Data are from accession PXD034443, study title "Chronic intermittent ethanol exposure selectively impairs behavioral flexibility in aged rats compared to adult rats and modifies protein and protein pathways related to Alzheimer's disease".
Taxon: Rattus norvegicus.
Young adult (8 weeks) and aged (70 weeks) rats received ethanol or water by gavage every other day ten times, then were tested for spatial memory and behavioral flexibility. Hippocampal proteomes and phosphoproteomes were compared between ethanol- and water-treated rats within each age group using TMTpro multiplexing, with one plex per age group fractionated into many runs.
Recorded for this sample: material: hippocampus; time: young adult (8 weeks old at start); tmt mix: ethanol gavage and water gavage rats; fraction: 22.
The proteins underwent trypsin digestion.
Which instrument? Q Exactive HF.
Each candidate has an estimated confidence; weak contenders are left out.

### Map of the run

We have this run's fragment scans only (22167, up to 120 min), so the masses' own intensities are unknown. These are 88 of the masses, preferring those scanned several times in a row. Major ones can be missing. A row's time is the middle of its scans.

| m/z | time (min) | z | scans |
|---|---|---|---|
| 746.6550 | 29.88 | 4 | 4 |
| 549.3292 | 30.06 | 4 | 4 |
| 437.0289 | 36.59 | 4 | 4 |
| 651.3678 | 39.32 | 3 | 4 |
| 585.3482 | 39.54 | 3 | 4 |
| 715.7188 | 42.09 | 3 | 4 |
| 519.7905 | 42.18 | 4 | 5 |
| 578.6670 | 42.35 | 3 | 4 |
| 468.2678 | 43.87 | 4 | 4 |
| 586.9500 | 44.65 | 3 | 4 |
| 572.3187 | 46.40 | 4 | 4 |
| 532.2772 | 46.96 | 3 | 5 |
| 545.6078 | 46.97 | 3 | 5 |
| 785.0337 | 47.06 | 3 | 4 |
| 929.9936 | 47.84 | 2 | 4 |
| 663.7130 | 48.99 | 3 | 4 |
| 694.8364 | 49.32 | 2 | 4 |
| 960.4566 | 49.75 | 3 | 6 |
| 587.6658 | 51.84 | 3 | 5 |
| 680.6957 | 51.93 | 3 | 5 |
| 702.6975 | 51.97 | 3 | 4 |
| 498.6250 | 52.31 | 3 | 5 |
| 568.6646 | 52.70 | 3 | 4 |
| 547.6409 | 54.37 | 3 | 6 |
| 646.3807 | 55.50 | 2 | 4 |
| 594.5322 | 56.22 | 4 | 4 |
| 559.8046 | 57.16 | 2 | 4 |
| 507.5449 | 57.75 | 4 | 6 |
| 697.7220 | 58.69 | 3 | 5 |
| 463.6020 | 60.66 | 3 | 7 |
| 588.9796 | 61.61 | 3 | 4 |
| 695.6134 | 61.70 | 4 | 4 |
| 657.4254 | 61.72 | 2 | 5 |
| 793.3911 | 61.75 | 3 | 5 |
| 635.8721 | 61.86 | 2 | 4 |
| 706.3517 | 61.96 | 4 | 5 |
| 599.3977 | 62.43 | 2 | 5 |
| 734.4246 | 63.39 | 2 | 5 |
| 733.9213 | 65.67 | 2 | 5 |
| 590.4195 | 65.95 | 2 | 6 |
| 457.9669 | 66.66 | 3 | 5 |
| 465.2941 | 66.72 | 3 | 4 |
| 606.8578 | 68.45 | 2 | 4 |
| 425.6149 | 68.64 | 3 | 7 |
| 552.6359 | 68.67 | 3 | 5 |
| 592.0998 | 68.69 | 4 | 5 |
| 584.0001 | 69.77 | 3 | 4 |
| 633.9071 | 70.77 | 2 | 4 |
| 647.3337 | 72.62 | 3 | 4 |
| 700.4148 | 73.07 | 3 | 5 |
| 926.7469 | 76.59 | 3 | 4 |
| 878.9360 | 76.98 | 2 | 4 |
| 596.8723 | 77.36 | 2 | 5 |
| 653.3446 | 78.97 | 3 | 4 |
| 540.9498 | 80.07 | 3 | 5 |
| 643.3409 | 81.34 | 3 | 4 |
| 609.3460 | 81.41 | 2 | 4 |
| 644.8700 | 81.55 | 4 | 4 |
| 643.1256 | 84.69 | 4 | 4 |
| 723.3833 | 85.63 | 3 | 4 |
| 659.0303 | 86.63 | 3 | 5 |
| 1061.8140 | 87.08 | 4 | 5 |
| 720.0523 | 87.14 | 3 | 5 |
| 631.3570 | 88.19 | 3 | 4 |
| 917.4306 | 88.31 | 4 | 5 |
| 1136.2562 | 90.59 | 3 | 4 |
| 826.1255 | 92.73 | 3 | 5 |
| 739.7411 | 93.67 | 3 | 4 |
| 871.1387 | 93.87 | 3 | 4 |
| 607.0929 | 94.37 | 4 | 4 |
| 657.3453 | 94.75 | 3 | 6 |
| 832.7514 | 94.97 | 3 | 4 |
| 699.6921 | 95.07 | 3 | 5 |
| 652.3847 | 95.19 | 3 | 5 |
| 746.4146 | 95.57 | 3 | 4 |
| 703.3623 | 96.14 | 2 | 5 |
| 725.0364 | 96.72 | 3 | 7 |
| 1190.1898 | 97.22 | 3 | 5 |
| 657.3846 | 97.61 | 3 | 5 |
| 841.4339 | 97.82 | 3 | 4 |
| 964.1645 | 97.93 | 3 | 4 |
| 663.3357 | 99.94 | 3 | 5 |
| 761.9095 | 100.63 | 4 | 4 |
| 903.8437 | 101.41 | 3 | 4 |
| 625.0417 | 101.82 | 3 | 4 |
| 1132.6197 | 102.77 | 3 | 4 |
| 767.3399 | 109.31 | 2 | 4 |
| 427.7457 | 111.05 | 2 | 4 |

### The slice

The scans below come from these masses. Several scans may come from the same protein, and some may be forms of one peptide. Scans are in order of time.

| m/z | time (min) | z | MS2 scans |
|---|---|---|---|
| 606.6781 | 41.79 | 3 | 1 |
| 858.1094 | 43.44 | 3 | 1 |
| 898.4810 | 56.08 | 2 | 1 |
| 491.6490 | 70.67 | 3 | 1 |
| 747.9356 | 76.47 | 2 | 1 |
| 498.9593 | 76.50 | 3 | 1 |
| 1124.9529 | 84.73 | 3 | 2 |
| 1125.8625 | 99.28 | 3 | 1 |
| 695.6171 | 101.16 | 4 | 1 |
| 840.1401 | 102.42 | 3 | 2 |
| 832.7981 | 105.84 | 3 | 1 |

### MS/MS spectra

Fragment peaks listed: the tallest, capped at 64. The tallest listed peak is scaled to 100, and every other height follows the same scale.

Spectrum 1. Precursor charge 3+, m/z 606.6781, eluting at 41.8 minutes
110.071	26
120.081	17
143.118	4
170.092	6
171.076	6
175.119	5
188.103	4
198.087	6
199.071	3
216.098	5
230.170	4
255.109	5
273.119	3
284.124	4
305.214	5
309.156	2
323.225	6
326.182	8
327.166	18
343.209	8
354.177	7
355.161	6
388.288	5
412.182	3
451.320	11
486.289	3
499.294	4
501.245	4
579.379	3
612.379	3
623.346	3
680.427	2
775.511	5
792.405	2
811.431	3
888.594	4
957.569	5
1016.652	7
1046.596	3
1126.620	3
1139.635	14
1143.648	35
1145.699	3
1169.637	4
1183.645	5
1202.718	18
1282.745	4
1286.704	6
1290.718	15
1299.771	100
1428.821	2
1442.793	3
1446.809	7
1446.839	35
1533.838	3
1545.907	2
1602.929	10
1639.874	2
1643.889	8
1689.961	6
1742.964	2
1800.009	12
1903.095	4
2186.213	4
Peak assignments:
175.119: y1 +R
343.209: y3 +PA
775.511: y4 +K(+304.21)
888.594: y5 +I
1016.652: y6 +Q
1145.699: y7 +E
1202.718: y8 +G
1299.771: y9 +P
1446.839: y10 +F
1545.907: y11 +V
1602.929: y12 +G
1689.961: y13 +S
216.098: b2 +QS
273.119: b3 +G
326.182: y3-NH3
1282.745: y9-NH3
1428.821: y10-H2O
198.087: b2-H2O
199.071: b2-NH3
255.109: b3-H2O
354.177: b4-H2O
355.161: b4-NH3
501.245: b5-H2O
188.103: a2
284.124: internal-PGE
412.182: internal-PGEQ
957.569: internal-PGEQIK(+304.21)
120.081: immonium F
305.214: cleaved tag
First choice: QSGVFPGEQIK(+304.21)PAR
Confidence: high, 99%
Source protein: 1-acylglycerol-3-phosphate O-acyltransferase 3 (Predicted), isoform CRA_b (Agpat3, A6JK33)

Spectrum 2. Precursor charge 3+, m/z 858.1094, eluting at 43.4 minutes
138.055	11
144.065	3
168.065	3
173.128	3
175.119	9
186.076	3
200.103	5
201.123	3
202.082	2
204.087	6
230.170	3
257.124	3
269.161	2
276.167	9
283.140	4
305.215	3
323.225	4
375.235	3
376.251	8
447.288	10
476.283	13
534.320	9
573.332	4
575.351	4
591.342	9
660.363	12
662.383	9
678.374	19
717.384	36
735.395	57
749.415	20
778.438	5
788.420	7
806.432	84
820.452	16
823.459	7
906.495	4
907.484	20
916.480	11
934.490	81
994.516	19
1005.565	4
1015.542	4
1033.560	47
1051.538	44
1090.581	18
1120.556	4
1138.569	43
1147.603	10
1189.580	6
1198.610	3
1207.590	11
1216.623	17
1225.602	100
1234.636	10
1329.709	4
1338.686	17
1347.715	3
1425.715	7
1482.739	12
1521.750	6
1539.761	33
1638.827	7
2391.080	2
Peak assignments:
175.119: y1 +R
276.167: y2 +T
375.235: y3 +V
476.283: y4 +T
575.351: y5 +V
662.383: y6 +S
749.415: y7 +S
820.452: y8 +A
907.484: y9 +S
994.516: y10 +S
1051.538: y11 +G
1138.569: y12 +S
1225.602: y13 +S
1338.686: y14 +I
1425.715: y15 +S
1482.739: y16 +G
1539.761: y17 +G
1638.827: y18 +V
376.251: b1 +(+304.21)-A
447.288: b2 +A
534.320: b3 +S
591.342: b4 +G
678.374: b5 +S
735.395: b6 +G
806.432: b7 +A
934.490: b8 +Q
1033.560: b9 +V
1090.581: b10 +G
1147.603: b11 +G
1234.636: b12 +S
1347.715: b13 +I
1120.556: y12-H2O
1207.590: y13-H2O
1521.750: y17-H2O
573.332: b4-H2O
660.363: b5-H2O
717.384: b6-H2O
788.420: b7-H2O
916.480: b8-H2O
1015.542: b9-H2O
1216.623: b12-H2O
1329.709: b13-H2O
778.438: a7
906.495: a8
1005.565: a9
173.128: internal-SI-CO
200.103: internal-AQ
201.123: internal-SI
202.082: internal-GSG
257.124: internal-GAQ
305.215: cleaved tag
First choice: (+304.21)-AASGSGAQVGGSISSGSSASSVTVTR
Confidence: high, 99%
Source protein: Prelamin-A/C (Lmna, P48679)

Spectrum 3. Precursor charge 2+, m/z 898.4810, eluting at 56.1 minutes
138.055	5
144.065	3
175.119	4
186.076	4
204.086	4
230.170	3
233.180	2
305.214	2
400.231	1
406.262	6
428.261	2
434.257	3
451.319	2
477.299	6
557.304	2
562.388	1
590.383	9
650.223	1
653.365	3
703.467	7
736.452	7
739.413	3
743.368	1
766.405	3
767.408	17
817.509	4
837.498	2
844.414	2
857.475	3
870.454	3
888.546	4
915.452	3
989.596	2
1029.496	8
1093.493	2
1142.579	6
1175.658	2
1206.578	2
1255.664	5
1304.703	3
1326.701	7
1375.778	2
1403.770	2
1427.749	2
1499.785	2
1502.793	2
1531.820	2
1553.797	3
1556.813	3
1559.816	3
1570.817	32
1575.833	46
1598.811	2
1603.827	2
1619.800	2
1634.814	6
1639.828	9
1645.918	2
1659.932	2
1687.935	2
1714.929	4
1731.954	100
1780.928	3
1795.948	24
Peak assignments:
175.119: y1 +R
1093.493: y10
1206.578: y11 +I
406.262: b1 +(+304.21)-T
477.299: b2 +A
590.383: b3 +L
703.467: b4 +I
817.509: b5 +N
888.546: b6 +A
989.596: b7 +T
1175.658: b9 +GE
1304.703: b10 +E
1403.770: b11 +V
428.261: y4-CH4SO
557.304: y5-CH4SO
743.368: y7-CH4SO
844.414: y8-CH4SO
915.452: y9-CH4SO
1029.496: y10-CH4SO
1142.579: y11-CH4SO
1255.664: y12-CH4SO
1326.701: y13-CH4SO
1603.827: b13-H2O
562.388: a3
1375.778: a11
1795.948: prec
305.214: cleaved tag
First choice: (+304.21)-TALINATGEEVAM(+15.99)R
Confidence: fairly high, 90%
Source protein: Prelamin-A/C (Lmna, P48679)

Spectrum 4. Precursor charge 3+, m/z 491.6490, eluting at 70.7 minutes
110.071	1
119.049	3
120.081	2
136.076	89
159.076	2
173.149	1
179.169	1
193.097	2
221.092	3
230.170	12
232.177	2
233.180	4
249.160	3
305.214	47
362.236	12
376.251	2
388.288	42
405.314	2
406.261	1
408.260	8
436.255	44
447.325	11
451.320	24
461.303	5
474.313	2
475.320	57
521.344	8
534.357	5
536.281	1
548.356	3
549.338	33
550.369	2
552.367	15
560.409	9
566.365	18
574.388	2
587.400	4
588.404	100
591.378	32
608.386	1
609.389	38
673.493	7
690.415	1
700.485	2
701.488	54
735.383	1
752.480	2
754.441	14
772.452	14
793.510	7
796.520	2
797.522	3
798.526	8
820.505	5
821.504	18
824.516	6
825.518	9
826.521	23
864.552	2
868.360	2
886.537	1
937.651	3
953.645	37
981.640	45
Peak assignments:
451.320: y1 +K(+304.21)
552.367: y2 +T
609.389: y3 +G
772.452: y4 +Y
362.236: b1 +(+304.21)-G
475.320: b2 +I
588.404: b3 +L
701.488: b4 +L
864.552: b5 +Y
534.357: y2-H2O
591.378: y3-H2O
754.441: y4-H2O
447.325: a2
560.409: a3
673.493: a4
159.076: internal-GT
193.097: internal-YG-CO
221.092: internal-YG
136.076: immonium Y
305.214: cleaved tag
First choice: (+304.21)-GILLYGTK(+304.21)
Confidence: high, 99%
Source protein: Very long-chain specific acyl-CoA dehydrogenase, mitochondrial (Acadvl, P45953)

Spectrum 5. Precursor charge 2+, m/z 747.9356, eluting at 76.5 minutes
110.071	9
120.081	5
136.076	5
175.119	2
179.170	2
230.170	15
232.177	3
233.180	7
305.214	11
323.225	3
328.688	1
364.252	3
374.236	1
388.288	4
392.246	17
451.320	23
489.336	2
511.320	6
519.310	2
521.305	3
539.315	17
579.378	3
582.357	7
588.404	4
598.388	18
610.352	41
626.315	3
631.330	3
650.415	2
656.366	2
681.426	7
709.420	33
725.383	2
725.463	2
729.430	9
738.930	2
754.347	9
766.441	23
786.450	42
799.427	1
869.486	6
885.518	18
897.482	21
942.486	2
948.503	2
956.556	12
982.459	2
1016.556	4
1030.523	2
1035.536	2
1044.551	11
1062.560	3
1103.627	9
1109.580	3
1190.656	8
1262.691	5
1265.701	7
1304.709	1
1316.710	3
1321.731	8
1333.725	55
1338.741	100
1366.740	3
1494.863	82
Peak assignments:
451.320: y1 +K(+304.21)
598.388: y2 +F
729.430: y3 +M
786.450: y4 +G
885.518: y5 +V
956.556: y6 +A
1103.627: y7 +F
392.246: b1 +(+304.21)-S
539.315: b2 +F
610.352: b3 +A
709.420: b4 +V
766.441: b5 +G
897.482: b6 +M
1044.551: b7 +F
521.305: b2-H2O
364.252: a1
511.320: a2
582.357: a3
681.426: a4
869.486: a6
1016.556: a7
738.930: prec-H2O++
1494.863: prec
120.081: immonium F
305.214: cleaved tag
First choice: (+304.21)-SFAVGMFK(+304.21)
Confidence: high, 99%
Source protein: Very long-chain specific acyl-CoA dehydrogenase, mitochondrial (Acadvl, P45953)

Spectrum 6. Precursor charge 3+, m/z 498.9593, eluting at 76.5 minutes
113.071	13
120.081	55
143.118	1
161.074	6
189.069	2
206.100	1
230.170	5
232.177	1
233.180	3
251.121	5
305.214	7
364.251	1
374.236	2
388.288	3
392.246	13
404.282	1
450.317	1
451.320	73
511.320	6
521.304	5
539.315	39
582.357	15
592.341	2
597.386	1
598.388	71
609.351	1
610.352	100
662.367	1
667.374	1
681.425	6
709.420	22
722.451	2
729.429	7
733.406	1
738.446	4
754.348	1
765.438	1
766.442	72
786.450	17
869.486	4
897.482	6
The same neutral mass as scan 5, in a different charge state and at about the same time. Shared peaks include that scan's b3, b4, b5, b6, y1, y2, y3 and y4.
Peak assignments:
451.320: y1 +K(+304.21)
598.388: y2 +F
729.429: y3 +M
786.450: y4 +G
392.246: b1 +(+304.21)-S
539.315: b2 +F
610.352: b3 +A
709.420: b4 +V
766.442: b5 +G
897.482: b6 +M
521.304: b2-H2O
592.341: b3-H2O
364.251: a1
511.320: a2
582.357: a3
681.425: a4
738.446: a5
869.486: a6
161.074: internal-GM-CO
189.069: internal-GM
120.081: immonium F
305.214: cleaved tag
First choice: (+304.21)-SFAVGMFK(+304.21)
Confidence: high, 99%
Source protein: Very long-chain specific acyl-CoA dehydrogenase, mitochondrial (Acadvl, P45953)

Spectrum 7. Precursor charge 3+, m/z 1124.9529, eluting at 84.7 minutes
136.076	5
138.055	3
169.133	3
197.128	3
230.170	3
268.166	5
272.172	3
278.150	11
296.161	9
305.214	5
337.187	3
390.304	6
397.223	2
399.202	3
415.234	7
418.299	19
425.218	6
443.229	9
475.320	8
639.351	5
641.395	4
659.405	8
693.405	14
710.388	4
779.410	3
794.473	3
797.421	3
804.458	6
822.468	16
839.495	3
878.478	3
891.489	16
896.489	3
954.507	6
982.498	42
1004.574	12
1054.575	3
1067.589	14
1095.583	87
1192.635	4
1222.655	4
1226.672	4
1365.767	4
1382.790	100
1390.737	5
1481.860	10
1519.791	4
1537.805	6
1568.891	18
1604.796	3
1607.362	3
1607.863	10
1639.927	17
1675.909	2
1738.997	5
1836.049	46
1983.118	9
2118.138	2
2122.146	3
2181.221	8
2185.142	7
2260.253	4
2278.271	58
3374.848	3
Peak assignments:
272.172: y2 +PR
693.405: y7
1382.790: y10 +PC(+57.02)K(+304.21)
1481.860: y11 +V
1568.891: y12 +S
1639.927: y13 +A
1738.997: y14 +V
1836.049: y15 +P
1983.118: y16 +F
2181.221: y18 +PT
2278.271: y19 +P
418.299: b1 +(+304.21)-I
475.320: b2 +G
659.405: b4 +PS
822.468: b5 +Y
982.498: b6 +C(+57.02)
1095.583: b7 +L
1192.635: b8 +P
1390.737: b10 +PT
1537.805: b11 +F
1365.767: y10-NH3
2260.253: y19-H2O
641.395: b4-H2O
804.458: b5-H2O
1519.791: b11-H2O
390.304: a1
794.473: a5
954.507: a6
1067.589: a7
169.133: internal-PV-CO
197.128: internal-PV
268.166: internal-PVA
278.150: internal-PPT-H2O
296.161: internal-PPT
415.234: internal-FPVA
443.229: internal-PPTF
639.351: internal-PPTFPV
136.076: immonium Y
305.214: cleaved tag
First choice: (+304.21)-IGPSYC(+57.02)LPPTFPVASVPC(+57.02)K(+304.21)PGGPIPR
Confidence: high, 99%
Source protein: Phosphoribosylformylglycinamidine synthase (Pfas, D4AB17)

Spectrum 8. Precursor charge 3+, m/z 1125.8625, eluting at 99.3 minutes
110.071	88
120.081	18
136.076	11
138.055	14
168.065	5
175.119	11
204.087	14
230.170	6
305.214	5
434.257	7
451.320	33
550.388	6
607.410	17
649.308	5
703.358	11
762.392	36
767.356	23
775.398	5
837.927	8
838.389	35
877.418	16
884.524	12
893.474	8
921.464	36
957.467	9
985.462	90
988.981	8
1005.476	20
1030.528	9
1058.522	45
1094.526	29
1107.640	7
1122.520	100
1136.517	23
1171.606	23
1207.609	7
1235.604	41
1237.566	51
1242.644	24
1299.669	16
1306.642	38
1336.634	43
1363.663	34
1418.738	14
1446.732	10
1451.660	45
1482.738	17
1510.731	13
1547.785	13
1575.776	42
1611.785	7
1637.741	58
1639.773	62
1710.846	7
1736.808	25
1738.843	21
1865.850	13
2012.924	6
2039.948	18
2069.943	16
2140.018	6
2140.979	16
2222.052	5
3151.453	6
Peak assignments:
175.119: y1 +R
649.308: y6
762.392: y7 +L
877.418: y8 +D
1005.476: y9 +Q
1136.517: y10 +M
1237.566: y11 +T
1336.634: y12 +V
1451.660: y13 +D
1637.741: y14 +W
1736.808: y15 +V
1865.850: y16 +E
2012.924: y17 +F
2069.943: y18 +G
2140.979: y19 +A
434.257: b1 +(+304.21)-E
767.356: b4 +M(+15.99)AD
838.389: b5 +A
985.462: b6 +F
1122.520: b7 +H
1235.604: b8 +L
1306.642: b9 +A
1363.663: b10 +G
1510.731: b11 +F
1639.773: b12 +E
1738.843: b13 +V
2039.948: b15 +WD
703.358: b4-CH4SO
921.464: b6-CH4SO
1058.522: b7-CH4SO
1171.606: b8-CH4SO
1242.644: b9-CH4SO
1299.669: b10-CH4SO
1446.732: b11-CH4SO
1575.776: b12-CH4SO
2222.052: b17-H2O
957.467: a6
1094.526: a7
1207.609: a8
1482.738: a11
1611.785: a12
1710.846: a13
110.071: immonium H
120.081: immonium F
305.214: cleaved tag
First choice: (+304.21)-EM(+15.99)ADAFHLAGFEVWDVTMQDLC(+57.02)SGAVR
Confidence: high, 99%
Source protein: Phosphoribosylformylglycinamidine synthase (Pfas, D4AB17)

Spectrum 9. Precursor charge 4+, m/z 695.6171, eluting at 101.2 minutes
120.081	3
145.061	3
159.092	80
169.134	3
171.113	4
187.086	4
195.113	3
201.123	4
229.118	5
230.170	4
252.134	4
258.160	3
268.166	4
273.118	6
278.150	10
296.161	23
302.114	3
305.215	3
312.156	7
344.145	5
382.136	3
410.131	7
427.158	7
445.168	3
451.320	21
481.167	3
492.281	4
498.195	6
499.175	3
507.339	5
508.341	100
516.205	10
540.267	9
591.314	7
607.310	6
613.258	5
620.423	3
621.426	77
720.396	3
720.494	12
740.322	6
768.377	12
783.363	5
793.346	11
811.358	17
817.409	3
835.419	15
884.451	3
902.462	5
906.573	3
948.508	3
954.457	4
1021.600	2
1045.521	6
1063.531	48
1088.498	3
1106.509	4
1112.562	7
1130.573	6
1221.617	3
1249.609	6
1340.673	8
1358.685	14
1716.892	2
Peak assignments:
451.320: y1 +K(+304.21)
508.341: y2 +G
621.426: y3 +L
720.494: y4 +V
906.573: y5 +W
1021.600: y6 +D
145.061: b2 +SG
273.118: b3 +Q
445.168: b5 +GD
516.205: b6 +A
613.258: b7 +P
811.358: b9 +PT
1106.509: b12 +PPT
427.158: b5-H2O
498.195: b6-H2O
499.175: b6-NH3
793.346: b9-H2O
1088.498: b12-H2O
783.363: a9
171.113: internal-LG
195.113: internal-PP
201.123: internal-DL-CO
229.118: internal-DL
278.150: internal-PPT-H2O
296.161: internal-PPT
302.114: internal-DW
312.156: internal-PVD
344.145: internal-DLD
492.281: internal-PPTPV
540.267: internal-PVDLD
591.314: internal-PPTPPT
607.310: internal-PPTPVD
159.092: immonium W
305.215: cleaved tag
First choice: SGQGDAPPTPPTPVDLDLDWVLGK(+304.21)
Confidence: high, 99%
Source protein: Phosphoribosylformylglycinamidine synthase (Pfas, D4AB17)

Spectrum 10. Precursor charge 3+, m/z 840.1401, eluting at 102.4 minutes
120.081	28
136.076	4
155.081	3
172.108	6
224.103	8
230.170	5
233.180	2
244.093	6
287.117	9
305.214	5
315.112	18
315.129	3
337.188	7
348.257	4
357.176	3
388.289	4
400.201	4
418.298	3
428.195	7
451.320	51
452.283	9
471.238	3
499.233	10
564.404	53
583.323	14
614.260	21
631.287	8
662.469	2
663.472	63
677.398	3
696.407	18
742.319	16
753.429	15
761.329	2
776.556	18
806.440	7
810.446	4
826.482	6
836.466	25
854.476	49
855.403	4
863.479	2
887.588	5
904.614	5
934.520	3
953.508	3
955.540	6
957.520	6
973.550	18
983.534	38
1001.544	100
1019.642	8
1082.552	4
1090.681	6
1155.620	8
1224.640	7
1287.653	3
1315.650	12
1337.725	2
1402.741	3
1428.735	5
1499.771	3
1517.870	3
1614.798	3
Peak assignments:
451.320: y1 +K(+304.21)
564.404: y2 +L
663.472: y3 +V
776.556: y4 +I
904.614: y5 +Q
1019.642: y6 +D
1090.681: y7 +A
1517.870: y11
452.283: b1 +(+304.21)-F
583.323: b2 +M
696.407: b3 +L
753.429: b4 +G
854.476: b5 +T
1001.544: b6 +F
1155.620: b8 +PG
1315.650: b9 +C(+57.02)
1428.735: b10 +L
1499.771: b11 +A
1614.798: b12 +D
887.588: y5-NH3
836.466: b5-H2O
983.534: b6-H2O
826.482: a5
973.550: a6
1287.653: a9
155.081: internal-PG
244.093: internal-DQ
315.112: internal-PGC(+57.02)
315.129: internal-ADQ
357.176: internal-DQI
428.195: internal-PGC(+57.02)L
499.233: internal-PGC(+57.02)LA
614.260: internal-PGC(+57.02)LAD
120.081: immonium F
305.214: cleaved tag
First choice: (+304.21)-FMLGTFPGC(+57.02)LADQIVLK(+304.21)
Confidence: high, 99%
Source protein: Mitochondrial ribosomal protein S24 (Mrps24, A9UMV2)

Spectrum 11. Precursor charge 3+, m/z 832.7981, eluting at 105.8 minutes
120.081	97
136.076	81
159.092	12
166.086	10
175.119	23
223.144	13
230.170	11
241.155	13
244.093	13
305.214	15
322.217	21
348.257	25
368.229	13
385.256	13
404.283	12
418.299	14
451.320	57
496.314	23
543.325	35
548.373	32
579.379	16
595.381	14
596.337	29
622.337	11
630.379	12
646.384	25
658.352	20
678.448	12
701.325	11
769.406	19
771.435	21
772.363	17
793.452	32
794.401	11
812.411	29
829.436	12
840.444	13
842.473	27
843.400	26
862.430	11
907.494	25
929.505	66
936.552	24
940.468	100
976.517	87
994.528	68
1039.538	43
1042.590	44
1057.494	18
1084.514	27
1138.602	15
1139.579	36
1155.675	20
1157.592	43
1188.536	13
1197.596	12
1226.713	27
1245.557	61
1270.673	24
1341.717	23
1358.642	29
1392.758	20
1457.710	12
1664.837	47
Peak assignments:
175.119: y1 +R
385.256: y3 +PI
543.325: y5 +SA
658.352: y6 +D
771.435: y7 +L
842.473: y8 +A
929.505: y9 +S
1042.590: y10 +L
1155.675: y11 +I
1226.713: y12 +A
418.299: b1 +(+304.21)-L
646.384: b3 +NN
793.452: b4 +F
907.494: b5 +N
994.528: b6 +S
1157.592: b7 +Y
1270.673: b8 +L
1341.717: b9 +A
368.229: y3-NH3
976.517: b6-H2O
1139.579: b7-H2O
120.081: immonium F
136.076: immonium Y
305.214: cleaved tag
First choice: (+304.21)-LNNFNSYLAILSALDSAPIR
Confidence: high, 99%
Source protein: Rap guanine nucleotide exchange factor 1 (Rapgef1, A0A8I6A6H6)

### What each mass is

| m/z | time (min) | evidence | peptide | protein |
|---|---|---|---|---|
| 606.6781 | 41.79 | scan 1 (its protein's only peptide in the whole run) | QSGVFPGEQIK(+304.21)PAR | Agpat3 (rests on one peptide) |
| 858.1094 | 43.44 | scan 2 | (+304.21)-AASGSGAQVGGSISSGSSASSVTVTR | Lmna |
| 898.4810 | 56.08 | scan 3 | (+304.21)-TALINATGEEVAM(+15.99)R | Lmna |
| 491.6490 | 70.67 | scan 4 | (+304.21)-GILLYGTK(+304.21) | Acadvl |
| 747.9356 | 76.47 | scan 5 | (+304.21)-SFAVGMFK(+304.21) | Acadvl |
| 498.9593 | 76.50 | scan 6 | (+304.21)-SFAVGMFK(+304.21) | Acadvl |
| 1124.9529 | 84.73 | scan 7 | (+304.21)-IGPSYC(+57.02)LPPTFPVASVPC(+57.02)K(+304.21)PGGPIPR | Pfas |
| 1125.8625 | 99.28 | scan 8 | (+304.21)-EM(+15.99)ADAFHLAGFEVWDVTMQDLC(+57.02)SGAVR | Pfas |
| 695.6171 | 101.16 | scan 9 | SGQGDAPPTPPTPVDLDLDWVLGK(+304.21) | Pfas |
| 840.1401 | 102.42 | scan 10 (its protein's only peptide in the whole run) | (+304.21)-FMLGTFPGC(+57.02)LADQIVLK(+304.21) | Mrps24 (rests on one peptide) |
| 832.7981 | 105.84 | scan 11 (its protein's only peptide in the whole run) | (+304.21)-LNNFNSYLAILSALDSAPIR | Rapgef1 (rests on one peptide) |

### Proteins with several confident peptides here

- Scans 2 and 3: 2 peptides of Prelamin-A/C (Lmna, P48679). These scans cover residues 528-541 and 600-625 of its 665 residues.
- Scans 4, 5 and 6: 2 peptides of Very long-chain specific acyl-CoA dehydrogenase, mitochondrial (Acadvl, P45953). These scans cover residues 72-79 and 188-195 of its 655 residues.
- Scans 7, 8 and 9: 3 peptides of Phosphoribosylformylglycinamidine synthase (Pfas, D4AB17). These scans cover residues 611-634, 1038-1063 and 1077-1103 of its 1337 residues.